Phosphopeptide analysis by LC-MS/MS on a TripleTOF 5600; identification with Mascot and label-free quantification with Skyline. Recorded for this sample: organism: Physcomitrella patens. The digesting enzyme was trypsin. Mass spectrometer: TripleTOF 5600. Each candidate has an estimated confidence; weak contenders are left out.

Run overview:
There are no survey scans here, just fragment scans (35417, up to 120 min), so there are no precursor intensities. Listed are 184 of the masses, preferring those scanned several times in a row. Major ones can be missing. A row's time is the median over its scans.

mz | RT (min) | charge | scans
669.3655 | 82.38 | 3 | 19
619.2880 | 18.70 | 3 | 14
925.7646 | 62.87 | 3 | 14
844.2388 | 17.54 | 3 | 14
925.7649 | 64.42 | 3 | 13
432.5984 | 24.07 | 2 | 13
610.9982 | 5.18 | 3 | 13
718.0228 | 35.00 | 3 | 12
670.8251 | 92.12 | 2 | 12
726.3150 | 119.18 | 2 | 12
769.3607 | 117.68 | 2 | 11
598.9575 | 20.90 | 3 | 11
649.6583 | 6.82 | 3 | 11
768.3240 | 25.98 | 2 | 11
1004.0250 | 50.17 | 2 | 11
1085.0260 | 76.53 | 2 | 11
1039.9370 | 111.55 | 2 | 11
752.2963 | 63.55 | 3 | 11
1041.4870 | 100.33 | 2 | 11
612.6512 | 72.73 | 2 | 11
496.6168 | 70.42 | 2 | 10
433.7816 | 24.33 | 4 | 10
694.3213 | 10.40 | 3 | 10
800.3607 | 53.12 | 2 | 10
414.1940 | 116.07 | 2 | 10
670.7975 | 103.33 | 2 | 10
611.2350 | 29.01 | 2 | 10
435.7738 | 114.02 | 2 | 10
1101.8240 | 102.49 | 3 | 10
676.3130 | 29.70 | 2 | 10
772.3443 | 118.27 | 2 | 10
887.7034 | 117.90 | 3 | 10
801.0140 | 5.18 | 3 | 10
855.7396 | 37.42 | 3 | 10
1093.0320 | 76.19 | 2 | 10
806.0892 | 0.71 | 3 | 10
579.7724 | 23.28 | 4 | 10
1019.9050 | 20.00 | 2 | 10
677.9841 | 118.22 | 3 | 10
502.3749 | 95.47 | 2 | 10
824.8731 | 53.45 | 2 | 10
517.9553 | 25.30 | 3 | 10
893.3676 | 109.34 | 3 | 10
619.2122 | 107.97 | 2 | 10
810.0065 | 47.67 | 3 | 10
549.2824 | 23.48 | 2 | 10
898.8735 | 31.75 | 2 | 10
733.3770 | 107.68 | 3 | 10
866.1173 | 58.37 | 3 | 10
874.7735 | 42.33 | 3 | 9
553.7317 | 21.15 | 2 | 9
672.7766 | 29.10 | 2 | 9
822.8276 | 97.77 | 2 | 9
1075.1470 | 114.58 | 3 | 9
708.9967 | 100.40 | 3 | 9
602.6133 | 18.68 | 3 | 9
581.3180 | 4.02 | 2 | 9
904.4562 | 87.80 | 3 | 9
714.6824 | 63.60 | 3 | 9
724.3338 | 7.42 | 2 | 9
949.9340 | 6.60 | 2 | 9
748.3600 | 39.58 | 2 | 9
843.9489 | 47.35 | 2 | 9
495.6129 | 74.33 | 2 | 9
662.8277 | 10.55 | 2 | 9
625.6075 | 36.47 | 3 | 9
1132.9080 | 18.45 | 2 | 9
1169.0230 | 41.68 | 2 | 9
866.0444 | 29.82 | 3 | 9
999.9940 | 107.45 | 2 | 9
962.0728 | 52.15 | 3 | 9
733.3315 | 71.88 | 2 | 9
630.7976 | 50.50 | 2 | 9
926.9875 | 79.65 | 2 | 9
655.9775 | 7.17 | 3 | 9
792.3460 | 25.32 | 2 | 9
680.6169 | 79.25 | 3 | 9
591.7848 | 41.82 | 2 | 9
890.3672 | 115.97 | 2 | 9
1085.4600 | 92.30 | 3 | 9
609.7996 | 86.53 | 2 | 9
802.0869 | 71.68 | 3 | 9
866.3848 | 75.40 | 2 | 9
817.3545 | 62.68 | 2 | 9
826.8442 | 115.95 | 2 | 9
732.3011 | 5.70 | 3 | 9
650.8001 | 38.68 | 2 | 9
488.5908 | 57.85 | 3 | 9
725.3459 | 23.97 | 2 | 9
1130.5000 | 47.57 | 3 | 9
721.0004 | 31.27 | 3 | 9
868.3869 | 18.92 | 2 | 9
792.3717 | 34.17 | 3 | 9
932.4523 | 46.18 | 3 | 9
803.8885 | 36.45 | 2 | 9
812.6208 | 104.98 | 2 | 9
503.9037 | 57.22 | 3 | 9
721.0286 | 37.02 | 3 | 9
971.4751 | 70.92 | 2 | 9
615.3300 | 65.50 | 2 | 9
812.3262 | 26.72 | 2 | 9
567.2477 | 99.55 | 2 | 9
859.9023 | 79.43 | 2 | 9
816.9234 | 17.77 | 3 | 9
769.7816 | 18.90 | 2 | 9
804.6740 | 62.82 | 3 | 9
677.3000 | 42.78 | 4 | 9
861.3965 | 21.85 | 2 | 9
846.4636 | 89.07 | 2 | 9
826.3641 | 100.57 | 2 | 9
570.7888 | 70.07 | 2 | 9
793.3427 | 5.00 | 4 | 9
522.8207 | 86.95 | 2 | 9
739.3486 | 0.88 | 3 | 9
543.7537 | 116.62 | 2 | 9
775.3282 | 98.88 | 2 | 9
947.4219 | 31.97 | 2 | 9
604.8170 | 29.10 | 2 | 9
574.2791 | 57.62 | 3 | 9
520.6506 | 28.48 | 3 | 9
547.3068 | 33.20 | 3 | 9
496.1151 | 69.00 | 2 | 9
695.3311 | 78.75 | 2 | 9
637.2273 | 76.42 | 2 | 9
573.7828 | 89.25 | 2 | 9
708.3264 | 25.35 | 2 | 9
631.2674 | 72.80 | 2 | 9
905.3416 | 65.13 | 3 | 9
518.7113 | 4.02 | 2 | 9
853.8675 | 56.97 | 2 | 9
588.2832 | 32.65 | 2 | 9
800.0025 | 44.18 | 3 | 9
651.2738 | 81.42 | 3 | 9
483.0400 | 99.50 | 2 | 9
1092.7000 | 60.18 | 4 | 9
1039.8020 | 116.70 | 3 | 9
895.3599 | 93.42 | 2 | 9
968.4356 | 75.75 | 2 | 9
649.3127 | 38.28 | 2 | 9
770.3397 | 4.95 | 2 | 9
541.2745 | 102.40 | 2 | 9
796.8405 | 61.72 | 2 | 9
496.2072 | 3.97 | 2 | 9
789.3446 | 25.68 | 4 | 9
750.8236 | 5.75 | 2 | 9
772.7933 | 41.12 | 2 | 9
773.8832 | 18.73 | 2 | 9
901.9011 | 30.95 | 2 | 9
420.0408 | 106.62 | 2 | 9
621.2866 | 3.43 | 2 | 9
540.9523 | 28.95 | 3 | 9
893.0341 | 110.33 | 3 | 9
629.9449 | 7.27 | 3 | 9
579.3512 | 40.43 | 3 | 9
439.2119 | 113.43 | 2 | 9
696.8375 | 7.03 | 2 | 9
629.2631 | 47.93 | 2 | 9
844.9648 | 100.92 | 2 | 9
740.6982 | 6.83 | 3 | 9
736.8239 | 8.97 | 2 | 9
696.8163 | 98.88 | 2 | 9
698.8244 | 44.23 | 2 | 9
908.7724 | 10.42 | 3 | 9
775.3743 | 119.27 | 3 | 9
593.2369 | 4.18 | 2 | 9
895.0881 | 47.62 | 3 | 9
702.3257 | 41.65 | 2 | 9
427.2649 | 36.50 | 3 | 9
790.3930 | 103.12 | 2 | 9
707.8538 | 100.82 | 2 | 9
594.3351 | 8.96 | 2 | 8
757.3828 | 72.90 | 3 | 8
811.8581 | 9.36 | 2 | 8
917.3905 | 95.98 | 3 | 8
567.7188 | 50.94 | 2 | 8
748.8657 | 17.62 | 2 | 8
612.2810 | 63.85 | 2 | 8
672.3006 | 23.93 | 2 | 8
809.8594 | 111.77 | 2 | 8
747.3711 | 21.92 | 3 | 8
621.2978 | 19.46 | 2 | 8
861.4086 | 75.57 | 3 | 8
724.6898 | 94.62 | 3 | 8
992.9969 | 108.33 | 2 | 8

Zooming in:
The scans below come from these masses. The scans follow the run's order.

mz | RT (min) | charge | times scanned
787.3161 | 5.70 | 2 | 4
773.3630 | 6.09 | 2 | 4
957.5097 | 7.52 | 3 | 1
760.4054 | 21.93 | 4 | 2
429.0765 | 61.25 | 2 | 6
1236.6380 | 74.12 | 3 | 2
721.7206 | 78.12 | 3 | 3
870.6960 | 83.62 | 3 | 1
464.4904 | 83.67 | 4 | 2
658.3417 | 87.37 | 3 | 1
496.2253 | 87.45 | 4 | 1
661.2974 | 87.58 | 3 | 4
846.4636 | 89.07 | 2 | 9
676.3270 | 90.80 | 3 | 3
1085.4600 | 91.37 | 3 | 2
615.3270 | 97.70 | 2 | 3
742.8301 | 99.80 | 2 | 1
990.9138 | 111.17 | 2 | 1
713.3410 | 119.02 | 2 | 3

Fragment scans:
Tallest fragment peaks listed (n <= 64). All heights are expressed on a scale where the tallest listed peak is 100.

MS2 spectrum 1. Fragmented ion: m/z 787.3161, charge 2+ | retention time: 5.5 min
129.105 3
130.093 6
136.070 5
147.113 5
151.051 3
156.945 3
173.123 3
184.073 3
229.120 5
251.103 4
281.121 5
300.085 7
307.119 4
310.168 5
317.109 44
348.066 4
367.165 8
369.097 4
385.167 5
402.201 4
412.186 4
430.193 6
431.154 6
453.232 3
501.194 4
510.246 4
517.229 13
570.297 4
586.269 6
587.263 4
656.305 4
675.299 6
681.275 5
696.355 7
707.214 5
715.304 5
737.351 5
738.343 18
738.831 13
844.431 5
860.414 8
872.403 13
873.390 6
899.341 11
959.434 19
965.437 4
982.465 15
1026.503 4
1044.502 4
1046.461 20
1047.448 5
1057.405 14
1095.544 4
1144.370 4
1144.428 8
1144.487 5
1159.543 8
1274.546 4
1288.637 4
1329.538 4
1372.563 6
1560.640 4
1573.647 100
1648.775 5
Suggested sequence: SNDLSSAS[+79.9663]QM[+15.9949]FYK
Posterior probability: 99%
Competing matches: none close
Assignments: 147.11 y_1, 899.34 y_6, 1057.41 y_8, 1144.43 y_9, 1372.56 y_11, 317.11 b_3, 430.19 b_4, 517.23 b_5, 675.30 b_7, 586.27 y_4-H2O, 587.26 y_4-NH3, 715.30 y_5-NH3, 872.40 y_7-H3PO4, 959.43 y_8-H3PO4, 1046.46 y_9-H3PO4, 1159.54 y_10-H3PO4, 184.07 b_2-H2O, 300.09 b_3-NH3, 412.19 b_4-H2O, 1329.54 b_12-H3PO4, 402.20 a_4

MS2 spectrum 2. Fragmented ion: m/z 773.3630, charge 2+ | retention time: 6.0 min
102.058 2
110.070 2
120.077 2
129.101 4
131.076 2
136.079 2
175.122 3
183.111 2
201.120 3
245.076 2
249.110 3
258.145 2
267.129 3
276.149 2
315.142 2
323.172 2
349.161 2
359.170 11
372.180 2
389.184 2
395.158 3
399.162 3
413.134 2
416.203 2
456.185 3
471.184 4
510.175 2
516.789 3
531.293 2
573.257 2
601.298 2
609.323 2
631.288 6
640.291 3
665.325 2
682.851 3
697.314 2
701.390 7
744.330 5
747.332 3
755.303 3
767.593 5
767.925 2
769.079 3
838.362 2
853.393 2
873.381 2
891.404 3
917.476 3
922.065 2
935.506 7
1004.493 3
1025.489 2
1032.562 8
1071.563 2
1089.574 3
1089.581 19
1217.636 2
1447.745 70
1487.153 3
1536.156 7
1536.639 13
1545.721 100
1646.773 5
Suggested sequence: T[+79.9663]FQGPPHGIQVER
Posterior probability: 99%
Competing matches: none close
Assignments: 175.12 y_1, 531.29 y_4, 701.39 y_6, 935.51 y_8, 1032.56 y_9, 516.79 y_9^2, 1089.58 y_10, 1217.64 y_11, 609.32 y_11^2, 682.85 y_12^2, 1071.56 y_10-H2O, 359.17 b_3-H3PO4, 917.48 b_9-H3PO4, 1545.72 precursor, 110.07 imm(H)

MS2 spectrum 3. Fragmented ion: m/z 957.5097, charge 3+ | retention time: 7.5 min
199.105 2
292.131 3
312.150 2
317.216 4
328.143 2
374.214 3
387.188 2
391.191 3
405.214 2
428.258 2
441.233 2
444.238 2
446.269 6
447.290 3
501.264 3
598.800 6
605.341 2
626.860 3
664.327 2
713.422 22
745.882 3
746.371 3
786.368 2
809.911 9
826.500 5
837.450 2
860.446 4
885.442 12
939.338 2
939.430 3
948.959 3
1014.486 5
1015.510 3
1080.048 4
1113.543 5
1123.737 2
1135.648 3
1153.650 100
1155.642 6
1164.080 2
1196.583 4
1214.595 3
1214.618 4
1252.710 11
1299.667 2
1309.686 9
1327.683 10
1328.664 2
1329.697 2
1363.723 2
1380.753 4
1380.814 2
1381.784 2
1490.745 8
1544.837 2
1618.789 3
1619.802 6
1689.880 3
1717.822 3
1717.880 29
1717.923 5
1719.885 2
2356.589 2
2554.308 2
Suggested sequence: RGAESVEGVEVTLYQVPETLPAEVLGK
Posterior probability: 90%
Competing matches: none close
Assignments: 317.22 y_3, 713.42 y_7, 826.50 y_8, 1153.65 y_11, 1252.71 y_12, 626.86 y_12^2, 1380.75 y_13, 786.37 b_8, 885.44 b_9, 1014.49 b_10, 1113.54 b_11, 1214.60 b_12, 1327.68 b_13, 1490.75 b_14, 745.88 b_14^2, 1618.79 b_15, 809.91 b_15^2, 1717.88 b_16, 2554.31 b_24, 1135.65 y_11-H2O, 1363.72 y_13-NH3, 1196.58 b_12-H2O, 598.80 b_12-H2O^2, 1309.69 b_13-H2O, 1689.88 a_16, 292.13 internal YQ, 387.19 internal AESV, 405.21 internal LYQ, 441.23 internal PETL, 1619.80 b_15 13C

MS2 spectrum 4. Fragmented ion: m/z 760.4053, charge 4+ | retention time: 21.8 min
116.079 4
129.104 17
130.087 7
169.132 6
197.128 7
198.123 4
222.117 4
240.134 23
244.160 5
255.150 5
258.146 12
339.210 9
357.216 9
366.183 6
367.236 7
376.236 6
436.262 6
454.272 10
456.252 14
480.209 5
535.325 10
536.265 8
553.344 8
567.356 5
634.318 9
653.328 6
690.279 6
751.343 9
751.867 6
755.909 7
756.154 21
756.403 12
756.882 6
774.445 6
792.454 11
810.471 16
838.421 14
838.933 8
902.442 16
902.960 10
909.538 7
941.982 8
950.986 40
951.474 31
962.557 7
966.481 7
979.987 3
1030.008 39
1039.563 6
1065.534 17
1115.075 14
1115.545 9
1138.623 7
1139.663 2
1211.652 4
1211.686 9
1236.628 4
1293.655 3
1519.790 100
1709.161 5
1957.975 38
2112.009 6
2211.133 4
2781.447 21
Suggested sequence: EKPVIGSVVATGPGAYGEDGERRPLEVQK
Posterior probability: 90%
Competing matches: none close
Assignments: 357.22 y_6^2, 1211.69 y_10, 756.88 y_13^2, 838.42 y_14^2, 902.44 y_16^2, 950.99 y_17^2, 634.32 y_17^3, 1957.98 y_18, 653.33 y_18^3, 1030.01 y_19^2, 1065.53 y_20^2, 1115.08 y_21^2, 1236.63 y_24^2, 2781.45 y_27, 258.15 b_2, 454.27 b_4, 567.36 b_5, 810.47 b_8, 909.54 b_9, 129.10 y_1-H2O, 130.09 y_1-NH3, 941.98 y_17-H2O^2, 2112.01 y_20-H2O, 2211.13 y_21-H2O, 240.13 b_2-H2O, 436.26 b_4-H2O, 792.45 b_8-H2O, 962.56 b_10-H2O, 755.91 precursor-H2O^4, 756.15 precursor-NH3^4, 1519.79 precursor^2, 169.13 internal PV-CO, 197.13 internal PV, 367.24 internal PVIG, 756.40 precursor-NH3^4 13C

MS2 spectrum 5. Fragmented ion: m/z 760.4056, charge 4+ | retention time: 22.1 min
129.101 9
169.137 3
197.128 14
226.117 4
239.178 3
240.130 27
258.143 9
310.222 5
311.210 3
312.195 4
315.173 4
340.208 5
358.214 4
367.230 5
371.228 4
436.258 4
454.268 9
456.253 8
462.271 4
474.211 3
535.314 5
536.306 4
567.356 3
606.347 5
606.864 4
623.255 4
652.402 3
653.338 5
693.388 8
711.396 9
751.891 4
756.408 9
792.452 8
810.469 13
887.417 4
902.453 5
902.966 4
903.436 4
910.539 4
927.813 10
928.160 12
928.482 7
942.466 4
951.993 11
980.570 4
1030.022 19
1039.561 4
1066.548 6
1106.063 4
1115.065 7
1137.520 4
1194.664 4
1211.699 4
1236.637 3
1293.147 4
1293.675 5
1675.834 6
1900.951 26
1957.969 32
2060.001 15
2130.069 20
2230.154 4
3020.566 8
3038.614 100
Same precursor as scan 4 and at about the same time. Shared peaks include that scan's b_8, y_10, y_16^2, y_18, y_18^3, y_19^2, y_21^2 and y_24^2.
Suggested sequence: EKPVIGSVVATGPGAYGEDGERRPLEVQK
Posterior probability: 90%
Competing matches: none close
Assignments: 1211.70 y_10, 606.35 y_10^2, 1675.83 y_14, 902.45 y_16^2, 1900.95 y_17, 1957.97 y_18, 653.34 y_18^3, 1030.02 y_19^2, 2130.07 y_20, 1115.07 y_21^2, 1236.64 y_24^2, 1293.15 y_25^2, 927.81 y_27^3, 258.14 b_2, 454.27 b_4, 567.36 b_5, 711.40 b_7, 810.47 b_8, 980.57 b_10, 129.10 y_1-H2O, 1194.66 y_10-NH3, 942.47 y_17-NH3^2, 1106.06 y_21-H2O^2, 240.13 b_2-H2O, 436.26 b_4-H2O, 693.39 b_7-H2O, 792.45 b_8-H2O, 197.13 internal PV, 226.12 internal PGA, 371.23 internal VVAT

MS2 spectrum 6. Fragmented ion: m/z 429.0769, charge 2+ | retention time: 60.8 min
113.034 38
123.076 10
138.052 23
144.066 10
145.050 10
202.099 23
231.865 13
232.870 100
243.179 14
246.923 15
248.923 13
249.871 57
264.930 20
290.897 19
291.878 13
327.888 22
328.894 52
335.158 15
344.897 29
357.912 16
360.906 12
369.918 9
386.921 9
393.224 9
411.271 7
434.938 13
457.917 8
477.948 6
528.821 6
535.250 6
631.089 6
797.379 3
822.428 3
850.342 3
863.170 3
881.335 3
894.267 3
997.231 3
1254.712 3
Suggested sequence: none found

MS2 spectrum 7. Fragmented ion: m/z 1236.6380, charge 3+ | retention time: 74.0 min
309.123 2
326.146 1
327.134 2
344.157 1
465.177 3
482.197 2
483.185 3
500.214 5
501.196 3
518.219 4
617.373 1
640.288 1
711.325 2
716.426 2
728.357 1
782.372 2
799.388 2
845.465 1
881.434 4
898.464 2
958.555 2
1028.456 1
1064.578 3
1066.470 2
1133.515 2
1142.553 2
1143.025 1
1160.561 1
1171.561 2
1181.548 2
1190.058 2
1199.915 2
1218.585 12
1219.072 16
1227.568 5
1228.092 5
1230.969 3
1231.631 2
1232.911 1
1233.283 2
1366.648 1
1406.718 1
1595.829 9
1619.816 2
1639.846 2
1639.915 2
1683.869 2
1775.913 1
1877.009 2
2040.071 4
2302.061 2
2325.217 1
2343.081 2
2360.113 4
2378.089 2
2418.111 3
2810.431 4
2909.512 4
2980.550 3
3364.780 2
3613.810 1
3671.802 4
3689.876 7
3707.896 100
Suggested sequence: QSQSSPLAVEEQVATIYTGVNGYLDVLEVDQVKK
Posterior probability: 90%
Competing matches: none close
Assignments: 617.37 y_5, 716.43 y_6, 845.47 y_7, 958.56 y_8, 1877.01 y_17, 2040.07 y_18, 2325.22 y_21, 2810.43 y_25, 2909.51 y_26, 2980.55 y_27, 1595.83 y_29^2, 3364.78 y_31, 344.16 b_3, 518.22 b_5, 728.36 b_7, 799.39 b_8, 898.46 b_9, 326.15 b_3-H2O, 327.13 b_3-NH3, 500.21 b_5-H2O, 501.20 b_5-NH3, 711.33 b_7-NH3, 782.37 b_8-NH3, 881.43 b_9-NH3, 1366.65 b_13-NH3, 1230.97 precursor-NH3^3, 3707.90 precursor

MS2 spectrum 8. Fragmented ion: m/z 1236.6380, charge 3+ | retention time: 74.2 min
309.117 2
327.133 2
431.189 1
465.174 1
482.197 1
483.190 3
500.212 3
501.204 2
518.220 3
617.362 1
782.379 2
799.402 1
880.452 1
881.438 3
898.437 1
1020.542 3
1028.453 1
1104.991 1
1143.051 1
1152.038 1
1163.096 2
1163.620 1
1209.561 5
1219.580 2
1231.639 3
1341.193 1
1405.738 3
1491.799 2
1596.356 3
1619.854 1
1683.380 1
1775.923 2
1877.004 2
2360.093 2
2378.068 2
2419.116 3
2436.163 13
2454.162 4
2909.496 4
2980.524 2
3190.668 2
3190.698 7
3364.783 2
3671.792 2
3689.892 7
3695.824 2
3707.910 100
Same precursor as scan 7 and at about the same time. The peaks in common include scan 7's b_5, b_8, y_5, y_17, y_26, y_27 and y_31.
Suggested sequence: QSQSSPLAVEEQVATIYTGVNGYLDVLEVDQVKK
Posterior probability: 90%
Competing matches: none close
Assignments: 617.36 y_5, 1619.85 y_14, 1775.92 y_16, 1877.00 y_17, 1020.54 y_18^2, 1341.19 y_24^2, 1405.74 y_25^2, 2909.50 y_26, 2980.52 y_27, 3190.70 y_29, 3364.78 y_31, 431.19 b_4, 518.22 b_5, 799.40 b_8, 327.13 b_3-NH3, 500.21 b_5-H2O, 782.38 b_8-NH3, 880.45 b_9-H2O, 881.44 b_9-NH3, 3707.91 precursor

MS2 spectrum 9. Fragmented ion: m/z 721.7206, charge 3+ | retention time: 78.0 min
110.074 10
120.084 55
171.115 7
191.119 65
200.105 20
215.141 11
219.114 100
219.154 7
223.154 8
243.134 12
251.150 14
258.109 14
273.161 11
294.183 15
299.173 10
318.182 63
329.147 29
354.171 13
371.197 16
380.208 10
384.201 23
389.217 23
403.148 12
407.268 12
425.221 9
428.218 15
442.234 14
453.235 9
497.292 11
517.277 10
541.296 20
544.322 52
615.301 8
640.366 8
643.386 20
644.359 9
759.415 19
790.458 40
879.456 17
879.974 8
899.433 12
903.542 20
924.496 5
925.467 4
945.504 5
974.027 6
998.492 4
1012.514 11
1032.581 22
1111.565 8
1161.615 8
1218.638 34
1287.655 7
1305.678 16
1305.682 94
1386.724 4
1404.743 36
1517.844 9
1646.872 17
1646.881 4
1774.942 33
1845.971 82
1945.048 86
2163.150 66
Suggested sequence: AFVAQELVSGEEIFVHLFK
Posterior probability: 99%
Competing matches: none close
Assignments: 294.18 y_2, 407.27 y_3, 544.32 y_4, 643.39 y_5, 790.46 y_6, 903.54 y_7, 1032.58 y_8, 1161.62 y_9, 1218.64 y_10, 1305.68 y_11, 1404.74 y_12, 1517.84 y_13, 1646.88 y_14, 1774.94 y_15, 1845.97 y_16, 1945.05 y_17, 219.11 b_2, 318.18 b_3, 389.22 b_4, 517.28 b_5, 759.42 b_7, 945.50 b_9, 1287.66 y_11-H2O, 1386.72 y_12-H2O, 879.46 y_15-NH3^2, 191.12 a_2, 2163.15 precursor, 171.12 internal VA, 200.11 internal AQ, 223.15 internal HL-CO, 243.13 internal EL, 251.15 internal HL, 258.11 internal QE, 299.17 internal VAQ, 329.15 internal AQE, 384.20 internal FVH, 403.15 internal SGEE, 120.08 imm(F)

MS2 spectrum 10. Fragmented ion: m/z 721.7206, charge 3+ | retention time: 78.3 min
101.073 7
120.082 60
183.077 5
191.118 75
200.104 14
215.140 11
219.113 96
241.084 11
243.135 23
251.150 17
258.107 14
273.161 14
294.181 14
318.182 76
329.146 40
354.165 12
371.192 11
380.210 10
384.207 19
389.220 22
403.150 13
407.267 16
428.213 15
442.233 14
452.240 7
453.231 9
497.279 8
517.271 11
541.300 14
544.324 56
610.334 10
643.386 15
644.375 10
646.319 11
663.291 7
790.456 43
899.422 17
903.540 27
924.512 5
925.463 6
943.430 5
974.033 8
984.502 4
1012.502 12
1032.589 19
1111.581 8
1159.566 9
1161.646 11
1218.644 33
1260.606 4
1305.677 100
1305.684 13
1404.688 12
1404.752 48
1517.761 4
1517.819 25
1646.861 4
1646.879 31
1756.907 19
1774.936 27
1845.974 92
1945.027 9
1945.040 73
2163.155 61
Same precursor as scan 9 and at about the same time. The peaks in common include that scan's y_10, y_11, y_12, y_13, y_14, y_15, y_16 and y_17.
Suggested sequence: AFVAQELVSGEEIFVHLFK
Posterior probability: 99%
Competing matches: none close
Assignments: 294.18 y_2, 407.27 y_3, 544.32 y_4, 643.39 y_5, 790.46 y_6, 903.54 y_7, 1032.59 y_8, 1161.65 y_9, 1218.64 y_10, 1305.68 y_11, 1404.75 y_12, 1517.82 y_13, 1646.88 y_14, 1774.94 y_15, 1845.97 y_16, 1945.04 y_17, 219.11 b_2, 318.18 b_3, 389.22 b_4, 517.27 b_5, 646.32 b_6, 1260.61 b_12, 1756.91 b_16, 984.50 b_10-H2O, 191.12 a_2, 2163.16 precursor, 200.10 internal AQ, 215.14 internal EL-CO, 243.14 internal EL, 251.15 internal HL, 258.11 internal QE, 329.15 internal AQE, 371.19 internal QEL, 428.21 internal VAQE, 120.08 imm(F)

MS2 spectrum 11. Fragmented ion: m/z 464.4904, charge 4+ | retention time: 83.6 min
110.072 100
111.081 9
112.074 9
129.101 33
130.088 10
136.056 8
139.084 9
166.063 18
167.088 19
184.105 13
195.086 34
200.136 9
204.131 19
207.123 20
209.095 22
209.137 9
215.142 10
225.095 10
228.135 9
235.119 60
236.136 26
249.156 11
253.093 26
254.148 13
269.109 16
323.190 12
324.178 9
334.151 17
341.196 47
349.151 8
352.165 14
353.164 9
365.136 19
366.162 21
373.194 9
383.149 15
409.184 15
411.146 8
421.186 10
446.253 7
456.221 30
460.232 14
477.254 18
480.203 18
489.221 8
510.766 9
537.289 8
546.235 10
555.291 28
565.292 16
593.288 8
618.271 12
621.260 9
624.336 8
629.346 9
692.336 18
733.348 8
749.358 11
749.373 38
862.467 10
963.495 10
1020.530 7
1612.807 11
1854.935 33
Suggested sequence: NKPHMNIGTIGHVDHGK
Posterior probability: 99%
Competing matches: none close
Assignments: 204.13 y_2, 341.20 y_3, 456.22 y_4, 555.29 y_5, 692.34 y_6, 749.37 y_7, 862.47 y_8, 963.50 y_9, 1020.53 y_10, 510.77 y_10^2, 624.34 y_12^2, 460.23 y_13^3, 1612.81 y_15, 477.25 b_4, 129.10 y_1-H2O, 130.09 y_1-NH3, 353.16 b_6-NH3^2, 1854.94 precursor, 352.17 internal HVD, 366.16 internal PHM, 383.15 internal HMN, 409.18 internal GHVD, 480.20 internal PHMN, 489.22 internal HVDH, 593.29 internal PHMNI, 110.07 imm(H)

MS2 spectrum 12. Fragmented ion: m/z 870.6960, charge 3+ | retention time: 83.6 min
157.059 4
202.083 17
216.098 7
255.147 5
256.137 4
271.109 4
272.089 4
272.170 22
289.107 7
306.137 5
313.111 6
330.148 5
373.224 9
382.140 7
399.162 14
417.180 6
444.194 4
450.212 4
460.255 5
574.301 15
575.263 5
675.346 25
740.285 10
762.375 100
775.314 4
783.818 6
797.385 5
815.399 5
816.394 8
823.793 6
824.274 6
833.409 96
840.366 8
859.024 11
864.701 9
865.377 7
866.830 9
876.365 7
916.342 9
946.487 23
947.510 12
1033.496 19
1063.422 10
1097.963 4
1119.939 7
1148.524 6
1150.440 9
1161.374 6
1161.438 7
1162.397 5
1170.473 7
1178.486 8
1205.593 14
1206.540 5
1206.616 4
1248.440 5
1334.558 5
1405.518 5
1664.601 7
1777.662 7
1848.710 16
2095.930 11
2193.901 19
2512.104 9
Suggested sequence: SNSQPAS[+79.9663]HGASGDEGDSLASTNSTPR
Posterior probability: 50%
Competing matches: SNSQPASHGAS[+79.9663]GDEGDSLASTNSTPR (45%)
Assignments, assuming the first: 272.17 y_2, 373.22 y_3, 460.26 y_4, 574.30 y_5, 675.35 y_6, 762.38 y_7, 833.41 y_8, 946.49 y_9, 1205.59 y_12, 2193.90 y_22, 202.08 b_2, 417.18 b_4, 1161.44 b_12, 1405.52 b_14, 1664.60 b_17, 1777.66 b_18, 1848.71 b_19, 255.15 y_2-NH3, 815.40 y_8-H2O, 816.39 y_8-NH3, 2095.93 y_22-H3PO4, 271.11 b_3-H2O, 272.09 b_3-NH3, 399.16 b_4-H2O, 1178.49 b_13-H3PO4, 740.29 b_16-H3PO4^2, 783.82 b_17-H3PO4^2, 823.79 b_17-H2O^2, 824.27 b_17-NH3^2, 916.34 b_19-NH3^2, 864.70 precursor-H2O^3, 216.10 internal SQ

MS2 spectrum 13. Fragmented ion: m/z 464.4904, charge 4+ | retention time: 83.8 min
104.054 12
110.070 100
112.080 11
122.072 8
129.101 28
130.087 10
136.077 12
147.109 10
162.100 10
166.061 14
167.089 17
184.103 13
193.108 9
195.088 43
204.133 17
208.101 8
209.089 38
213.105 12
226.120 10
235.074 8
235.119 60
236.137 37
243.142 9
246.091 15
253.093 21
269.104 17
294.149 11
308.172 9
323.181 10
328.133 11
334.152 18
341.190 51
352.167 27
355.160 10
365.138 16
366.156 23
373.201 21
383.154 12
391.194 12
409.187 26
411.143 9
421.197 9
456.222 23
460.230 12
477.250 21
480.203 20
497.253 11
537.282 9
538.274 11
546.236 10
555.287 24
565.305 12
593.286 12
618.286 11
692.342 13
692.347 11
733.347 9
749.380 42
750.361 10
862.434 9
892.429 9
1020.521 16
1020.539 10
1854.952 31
The same precursor as scan 11 and at about the same time. Recurring here: scan 11's y_2, y_3, y_4, y_5, y_6, y_7, y_10 and y_13^3.
Suggested sequence: NKPHMNIGTIGHVDHGK
Posterior probability: 99%
Competing matches: none close
Assignments: 204.13 y_2, 341.19 y_3, 456.22 y_4, 555.29 y_5, 692.35 y_6, 749.38 y_7, 1020.52 y_10, 460.23 y_13^3, 538.27 y_15^3, 243.14 b_2, 477.25 b_4, 892.43 b_8, 497.25 b_9^2, 129.10 y_1-H2O, 130.09 y_1-NH3, 323.18 y_3-H2O, 537.28 y_5-H2O, 862.43 y_16-NH3^2, 226.12 b_2-NH3, 308.17 internal IGH, 366.16 internal PHM, 480.20 internal PHMN, 593.29 internal PHMNI, 104.05 imm(M), 110.07 imm(H)

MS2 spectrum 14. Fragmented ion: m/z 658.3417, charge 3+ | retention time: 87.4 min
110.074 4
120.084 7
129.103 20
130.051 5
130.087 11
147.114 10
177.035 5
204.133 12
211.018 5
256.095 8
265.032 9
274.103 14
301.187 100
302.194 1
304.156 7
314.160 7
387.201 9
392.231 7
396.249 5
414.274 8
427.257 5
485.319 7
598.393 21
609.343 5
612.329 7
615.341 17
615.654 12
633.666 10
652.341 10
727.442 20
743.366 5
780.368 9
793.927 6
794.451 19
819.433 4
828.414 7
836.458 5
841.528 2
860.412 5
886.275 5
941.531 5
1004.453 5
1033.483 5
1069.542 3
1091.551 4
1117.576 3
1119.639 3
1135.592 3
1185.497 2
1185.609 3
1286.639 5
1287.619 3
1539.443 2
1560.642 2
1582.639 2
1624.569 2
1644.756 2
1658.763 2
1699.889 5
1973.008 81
Suggested sequence: DGTLKPIC[+305.0682]IELALPGK
Posterior probability: 85%
Competing matches: none close
Assignments: 147.11 y_1, 204.13 y_2, 301.19 y_3, 414.27 y_4, 598.39 y_6, 727.44 y_7, 793.93 y_12^2, 1699.89 y_13, 274.10 b_3, 612.33 b_6, 780.37 b_12^2, 129.10 y_1-H2O, 130.09 y_1-NH3, 256.10 b_3-H2O, 828.41 b_13-NH3^2, 652.34 precursor-H2O^3, 1973.01 precursor, 427.26 internal IELA

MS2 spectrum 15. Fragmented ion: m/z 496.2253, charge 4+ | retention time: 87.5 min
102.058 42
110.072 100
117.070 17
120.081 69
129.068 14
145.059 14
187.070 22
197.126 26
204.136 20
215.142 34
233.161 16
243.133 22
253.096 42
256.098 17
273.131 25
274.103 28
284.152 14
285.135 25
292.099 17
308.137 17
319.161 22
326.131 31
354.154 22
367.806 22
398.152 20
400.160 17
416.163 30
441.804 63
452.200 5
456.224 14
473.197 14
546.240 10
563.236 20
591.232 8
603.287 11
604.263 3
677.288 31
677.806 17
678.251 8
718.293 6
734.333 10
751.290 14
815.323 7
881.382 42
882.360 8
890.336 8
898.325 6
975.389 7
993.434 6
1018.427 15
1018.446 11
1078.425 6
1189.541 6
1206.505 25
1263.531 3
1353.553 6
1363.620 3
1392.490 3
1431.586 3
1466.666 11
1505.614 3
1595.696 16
Suggested sequence: SGELEIFGMHYDFHDGK
Posterior probability: 99%
Competing matches: none close
Assignments: 204.14 y_2, 319.16 y_3, 456.22 y_4, 603.29 y_5, 881.38 y_7, 1018.45 y_8, 1206.51 y_10, 1353.55 y_11, 677.29 y_11^2, 1466.67 y_12, 1595.70 y_13, 145.06 b_2, 274.10 b_3, 326.13 internal GMH, 400.16 internal DFH, 473.20 internal FGMH, 110.07 imm(H), 120.08 imm(F)

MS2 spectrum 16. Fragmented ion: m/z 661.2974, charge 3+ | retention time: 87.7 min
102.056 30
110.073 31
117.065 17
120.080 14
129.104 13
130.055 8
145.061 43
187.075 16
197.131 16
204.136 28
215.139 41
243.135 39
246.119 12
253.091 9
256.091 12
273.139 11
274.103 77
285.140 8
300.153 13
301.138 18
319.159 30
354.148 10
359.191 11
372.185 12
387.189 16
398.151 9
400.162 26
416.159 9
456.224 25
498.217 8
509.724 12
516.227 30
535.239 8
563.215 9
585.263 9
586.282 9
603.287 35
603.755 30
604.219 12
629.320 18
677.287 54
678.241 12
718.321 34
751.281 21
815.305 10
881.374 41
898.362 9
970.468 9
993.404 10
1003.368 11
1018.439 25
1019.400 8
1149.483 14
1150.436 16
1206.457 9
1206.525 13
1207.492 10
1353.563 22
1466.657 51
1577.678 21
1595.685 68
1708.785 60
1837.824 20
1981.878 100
Same neutral mass as scan 15, in a different charge state and at about the same time. Shared peaks include scan 15's y_4, y_5, y_7, y_8, y_11, y_11^2, y_12 and y_13.
Suggested sequence: SGELEIFGMHYDFHDGK
Posterior probability: 99%
Competing matches: none close
Assignments: 204.14 y_2, 319.16 y_3, 456.22 y_4, 603.29 y_5, 718.32 y_6, 881.37 y_7, 1018.44 y_8, 509.72 y_8^2, 1149.48 y_9, 603.76 y_10^2, 1353.56 y_11, 677.29 y_11^2, 1466.66 y_12, 1595.69 y_13, 1708.79 y_14, 1837.82 y_15, 145.06 b_2, 274.10 b_3, 387.19 b_4, 516.23 b_5, 629.32 b_6, 129.10 y_1-H2O, 1577.68 y_13-H2O, 256.09 b_3-H2O, 498.22 b_5-H2O, 117.07 a_2, 359.19 a_4, 1981.88 precursor, 215.14 internal EL-CO, 243.14 internal EL, 300.15 internal GEL, 400.16 internal DFH, 416.16 internal HYD, 102.06 imm(E), 110.07 imm(H), 120.08 imm(F)

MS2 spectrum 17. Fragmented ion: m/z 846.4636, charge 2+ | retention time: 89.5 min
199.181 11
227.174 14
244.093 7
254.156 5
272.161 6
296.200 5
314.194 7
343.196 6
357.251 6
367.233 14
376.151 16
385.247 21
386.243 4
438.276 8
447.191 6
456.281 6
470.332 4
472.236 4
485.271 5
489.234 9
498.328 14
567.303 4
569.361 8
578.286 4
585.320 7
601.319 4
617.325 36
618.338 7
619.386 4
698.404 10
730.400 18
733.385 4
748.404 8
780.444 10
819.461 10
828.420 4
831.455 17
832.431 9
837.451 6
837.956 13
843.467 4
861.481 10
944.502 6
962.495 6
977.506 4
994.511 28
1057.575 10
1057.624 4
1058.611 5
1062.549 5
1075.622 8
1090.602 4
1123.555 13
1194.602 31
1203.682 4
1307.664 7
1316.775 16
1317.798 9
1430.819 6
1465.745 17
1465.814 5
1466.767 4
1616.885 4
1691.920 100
Suggested sequence: IISAIAEYTIKINEGG
Posterior probability: 99%
Competing matches: none close
Assignments: 376.15 y_4, 489.23 y_5, 617.33 y_6, 730.40 y_7, 831.46 y_8, 994.51 y_9, 1123.56 y_10, 1194.60 y_11, 1307.66 y_12, 1465.75 y_14, 733.39 y_14^2, 227.17 b_2, 385.25 b_4, 498.33 b_5, 569.36 b_6, 698.40 b_7, 861.48 b_8, 1075.62 b_10, 1203.68 b_11, 1316.78 b_12, 1430.82 b_13, 780.44 b_14^2, 1616.89 b_15, 244.09 y_3-H2O, 977.51 y_9-NH3, 296.20 b_3-H2O, 367.23 b_4-H2O, 843.47 b_8-H2O, 944.50 b_9-H2O, 1057.58 b_10-H2O, 199.18 a_2, 357.25 a_4, 470.33 a_5, 837.45 precursor-H2O^2, 837.96 precursor-NH3^2, 1691.92 precursor, 272.16 internal ISA, 343.20 internal SAIA, 485.27 internal KINE

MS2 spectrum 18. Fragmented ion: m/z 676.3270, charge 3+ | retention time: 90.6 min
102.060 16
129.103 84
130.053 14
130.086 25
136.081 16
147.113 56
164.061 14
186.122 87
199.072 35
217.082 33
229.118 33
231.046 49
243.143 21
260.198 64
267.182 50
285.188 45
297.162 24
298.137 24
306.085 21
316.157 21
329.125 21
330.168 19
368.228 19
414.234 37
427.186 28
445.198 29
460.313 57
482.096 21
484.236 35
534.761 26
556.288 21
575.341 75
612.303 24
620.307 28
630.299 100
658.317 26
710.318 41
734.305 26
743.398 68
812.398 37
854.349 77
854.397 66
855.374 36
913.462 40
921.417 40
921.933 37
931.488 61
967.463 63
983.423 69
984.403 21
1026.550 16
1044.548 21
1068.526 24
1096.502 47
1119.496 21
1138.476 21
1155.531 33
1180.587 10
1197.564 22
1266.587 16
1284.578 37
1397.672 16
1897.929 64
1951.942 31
Suggested sequence: GKVESELSTIC[+305.0682]DSILK
Posterior probability: 90%
Competing matches: none close
Assignments: 147.11 y_1, 260.20 y_2, 460.31 y_4, 575.34 y_5, 983.42 y_6, 1096.50 y_7, 1197.56 y_8, 1284.58 y_9, 1397.67 y_10, 921.42 y_14^2, 186.12 b_2, 285.19 b_3, 414.23 b_4, 630.30 b_6, 743.40 b_7, 931.49 b_9, 1044.55 b_10, 129.10 y_1-H2O, 130.09 y_1-NH3, 1266.59 y_9-H2O, 1951.94 y_15-H2O, 267.18 b_3-H2O, 484.24 b_5-NH3, 612.30 b_6-H2O, 913.46 b_9-H2O, 1026.55 b_10-H2O, 199.07 internal ES-H2O, 217.08 internal ES, 229.12 internal VE, 330.17 internal SEL

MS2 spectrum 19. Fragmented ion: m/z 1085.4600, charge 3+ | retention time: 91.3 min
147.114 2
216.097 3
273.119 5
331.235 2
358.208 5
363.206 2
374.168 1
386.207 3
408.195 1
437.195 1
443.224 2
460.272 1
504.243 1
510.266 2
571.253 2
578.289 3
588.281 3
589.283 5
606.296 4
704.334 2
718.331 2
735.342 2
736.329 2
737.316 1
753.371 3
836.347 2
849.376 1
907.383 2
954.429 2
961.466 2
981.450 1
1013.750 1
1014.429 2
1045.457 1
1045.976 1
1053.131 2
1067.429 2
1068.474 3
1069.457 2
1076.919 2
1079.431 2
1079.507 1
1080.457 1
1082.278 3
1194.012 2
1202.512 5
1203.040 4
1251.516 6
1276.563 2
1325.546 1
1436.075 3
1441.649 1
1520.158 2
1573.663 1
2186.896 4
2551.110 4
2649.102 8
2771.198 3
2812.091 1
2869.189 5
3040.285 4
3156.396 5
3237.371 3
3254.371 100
Suggested sequence: SQGLGYFGGSNPFEAATM[+15.9949]GS[+79.9663]THEQDEEALK
Posterior probability: 45%
Competing matches: SQGLGYFGGSNPFEAATM[+15.9949]GST[+79.9663]HEQDEEALK (30%); SQGLGYFGGSNPFEAAT[+79.9663]M[+15.9949]GSTHEQDEEALK (20%)
Assignments, assuming the first: 147.11 y_1, 331.24 y_3, 460.27 y_4, 704.33 y_6, 961.47 y_8, 836.35 y_14^2, 907.38 y_16^2, 2186.90 y_19, 1251.52 y_23^2, 2649.10 y_24, 2812.09 y_25, 2869.19 y_26, 1520.16 y_28^2, 216.10 b_2, 273.12 b_3, 386.21 b_4, 443.22 b_5, 606.30 b_6, 753.37 b_7, 954.43 b_10, 1068.47 b_11, 1441.65 b_14, 408.20 y_7-NH3^2, 1573.66 y_14-H3PO4, 1202.51 y_23-H3PO4^2, 2551.11 y_24-H3PO4, 2771.20 y_26-H3PO4, 588.28 b_6-H2O, 735.34 b_7-H2O, 736.33 b_7-NH3, 849.38 b_9-H2O, 358.21 a_4, 3254.37 precursor

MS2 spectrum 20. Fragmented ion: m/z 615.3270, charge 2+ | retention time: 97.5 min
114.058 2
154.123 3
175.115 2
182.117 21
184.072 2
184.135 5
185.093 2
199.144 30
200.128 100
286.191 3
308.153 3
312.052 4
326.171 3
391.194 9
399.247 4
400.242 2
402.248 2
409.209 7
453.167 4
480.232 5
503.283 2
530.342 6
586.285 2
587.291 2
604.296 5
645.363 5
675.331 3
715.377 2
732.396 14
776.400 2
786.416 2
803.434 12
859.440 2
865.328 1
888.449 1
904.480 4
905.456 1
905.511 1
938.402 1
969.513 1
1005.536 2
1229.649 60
Suggested sequence: [-17.0265]-QITTASDNLRK
Posterior probability: 99%
Competing matches: none close
Assignments: 530.34 y_4, 645.36 y_5, 732.40 y_6, 803.43 y_7, 904.48 y_8, 1005.54 y_9, 326.17 b_3, 286.19 y_2-NH3, 715.38 y_6-NH3, 786.42 y_7-NH3, 409.21 b_4-H2O, 1229.65 precursor

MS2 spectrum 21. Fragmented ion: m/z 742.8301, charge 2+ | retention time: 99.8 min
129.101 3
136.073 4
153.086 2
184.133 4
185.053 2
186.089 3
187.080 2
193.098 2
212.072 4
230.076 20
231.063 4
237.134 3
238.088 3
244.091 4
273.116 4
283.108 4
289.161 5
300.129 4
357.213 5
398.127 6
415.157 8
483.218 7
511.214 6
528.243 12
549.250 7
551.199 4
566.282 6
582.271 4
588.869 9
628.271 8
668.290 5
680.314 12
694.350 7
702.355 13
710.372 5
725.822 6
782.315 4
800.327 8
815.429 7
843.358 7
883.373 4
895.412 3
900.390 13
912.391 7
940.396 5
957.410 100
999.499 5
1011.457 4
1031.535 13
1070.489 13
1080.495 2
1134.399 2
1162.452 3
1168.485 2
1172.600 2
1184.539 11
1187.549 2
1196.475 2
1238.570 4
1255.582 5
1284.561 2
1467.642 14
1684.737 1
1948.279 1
Suggested sequence: DNANLGGYNNYNR
Posterior probability: 99%
Competing matches: none close
Assignments: 289.16 y_2, 680.31 y_5, 843.36 y_6, 900.39 y_7, 957.41 y_8, 1070.49 y_9, 1184.54 y_10, 1255.58 y_11, 230.08 b_2, 415.16 b_4, 528.24 b_5, 1196.48 b_11, 549.25 y_4-NH3, 883.37 y_7-NH3, 940.40 y_8-NH3, 1238.57 y_11-NH3, 283.11 b_3-H2O, 398.13 b_4-NH3, 511.21 b_5-NH3, 273.12 a_3, 300.13 internal NAN

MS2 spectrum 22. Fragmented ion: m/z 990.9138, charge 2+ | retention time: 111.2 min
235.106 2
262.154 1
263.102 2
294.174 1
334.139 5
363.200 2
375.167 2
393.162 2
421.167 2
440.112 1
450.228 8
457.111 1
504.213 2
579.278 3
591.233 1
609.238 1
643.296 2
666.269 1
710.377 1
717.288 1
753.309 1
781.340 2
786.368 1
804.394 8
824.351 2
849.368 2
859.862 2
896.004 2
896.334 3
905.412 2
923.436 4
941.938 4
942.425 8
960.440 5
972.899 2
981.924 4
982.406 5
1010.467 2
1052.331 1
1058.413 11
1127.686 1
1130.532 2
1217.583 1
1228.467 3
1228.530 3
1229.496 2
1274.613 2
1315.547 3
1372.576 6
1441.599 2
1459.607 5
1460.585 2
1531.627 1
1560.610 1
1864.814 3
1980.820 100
Suggested sequence: DFASTSGSGLSS[+79.9663]PQESTSR
Posterior probability: 85%
Competing matches: DFASTSGSGLS[+79.9663]SPQESTSR (15%)
Assignments, assuming the first: 262.15 y_2, 363.20 y_3, 450.23 y_4, 579.28 y_5, 804.39 y_7, 1058.41 y_9, 1228.53 y_11, 1315.55 y_12, 1372.58 y_13, 1459.61 y_14, 824.35 y_16^2, 859.86 y_17^2, 263.10 b_2, 334.14 b_3, 421.17 b_4, 666.27 b_7, 753.31 b_8, 786.37 y_7-H2O, 960.44 y_9-H3PO4, 1130.53 y_11-H3PO4, 1217.58 y_12-H3PO4, 1274.61 y_13-H3PO4, 1441.60 y_14-H2O, 504.21 b_5-H2O, 591.23 b_6-H2O, 905.41 b_10-H2O, 235.11 a_2, 941.94 precursor-H3PO4^2, 981.92 precursor-H2O^2, 982.41 precursor-NH3^2, 1980.82 precursor

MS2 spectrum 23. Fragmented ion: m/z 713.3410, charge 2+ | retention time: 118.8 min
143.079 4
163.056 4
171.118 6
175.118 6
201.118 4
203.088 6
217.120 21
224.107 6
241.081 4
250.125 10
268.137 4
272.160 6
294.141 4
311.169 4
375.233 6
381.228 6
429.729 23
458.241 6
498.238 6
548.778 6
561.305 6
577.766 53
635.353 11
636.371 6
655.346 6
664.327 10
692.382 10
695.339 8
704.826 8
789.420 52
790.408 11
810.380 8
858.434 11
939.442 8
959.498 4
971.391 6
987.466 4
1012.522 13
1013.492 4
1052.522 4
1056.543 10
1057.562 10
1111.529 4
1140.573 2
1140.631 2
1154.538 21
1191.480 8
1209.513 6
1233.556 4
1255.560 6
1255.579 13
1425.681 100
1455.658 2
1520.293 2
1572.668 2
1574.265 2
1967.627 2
Suggested sequence: AVTPTS[+79.9663]PGPYTVR
Posterior probability: 99%
Competing matches: none close
Assignments: 175.12 y_1, 375.23 y_3, 635.35 y_5, 692.38 y_6, 789.42 y_7, 1154.54 y_10, 577.77 y_10^2, 1255.58 y_11, 272.16 b_3, 858.43 y_8-H3PO4, 429.73 y_8-H3PO4^2, 959.50 y_9-H3PO4, 1056.54 y_10-H3PO4, 790.41 b_9-H3PO4, 1233.56 b_12-H2O, 704.83 precursor-NH3^2, 1425.68 precursor

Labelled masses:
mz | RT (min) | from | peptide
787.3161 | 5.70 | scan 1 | SNDLSSAS[+79.9663]QM[+15.9949]FYK
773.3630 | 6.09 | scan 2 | T[+79.9663]FQGPPHGIQVER
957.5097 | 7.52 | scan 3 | RGAESVEGVEVTLYQVPETLPAEVLGK
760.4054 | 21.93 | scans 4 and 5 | EKPVIGSVVATGPGAYGEDGERRPLEVQK
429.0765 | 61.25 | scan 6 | unlabelled
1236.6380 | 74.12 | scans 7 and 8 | QSQSSPLAVEEQVATIYTGVNGYLDVLEVDQVKK
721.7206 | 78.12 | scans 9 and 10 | AFVAQELVSGEEIFVHLFK
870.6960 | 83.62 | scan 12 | SNSQPAS[+79.9663]HGASGDEGDSLASTNSTPR (site uncertain)
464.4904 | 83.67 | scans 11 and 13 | NKPHMNIGTIGHVDHGK
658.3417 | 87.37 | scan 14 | DGTLKPIC[+305.0682]IELALPGK
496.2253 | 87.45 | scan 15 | SGELEIFGMHYDFHDGK
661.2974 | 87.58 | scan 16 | SGELEIFGMHYDFHDGK
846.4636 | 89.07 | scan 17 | IISAIAEYTIKINEGG
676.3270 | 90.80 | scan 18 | GKVESELSTIC[+305.0682]DSILK
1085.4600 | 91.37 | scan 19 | SQGLGYFGGSNPFEAATM[+15.9949]GS[+79.9663]THEQDEEALK (site uncertain)
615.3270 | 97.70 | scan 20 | [-17.0265]-QITTASDNLRK
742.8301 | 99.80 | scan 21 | DNANLGGYNNYNR
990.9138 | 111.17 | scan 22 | DFASTSGSGLSS[+79.9663]PQESTSR (site uncertain)
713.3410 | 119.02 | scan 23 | AVTPTS[+79.9663]PGPYTVR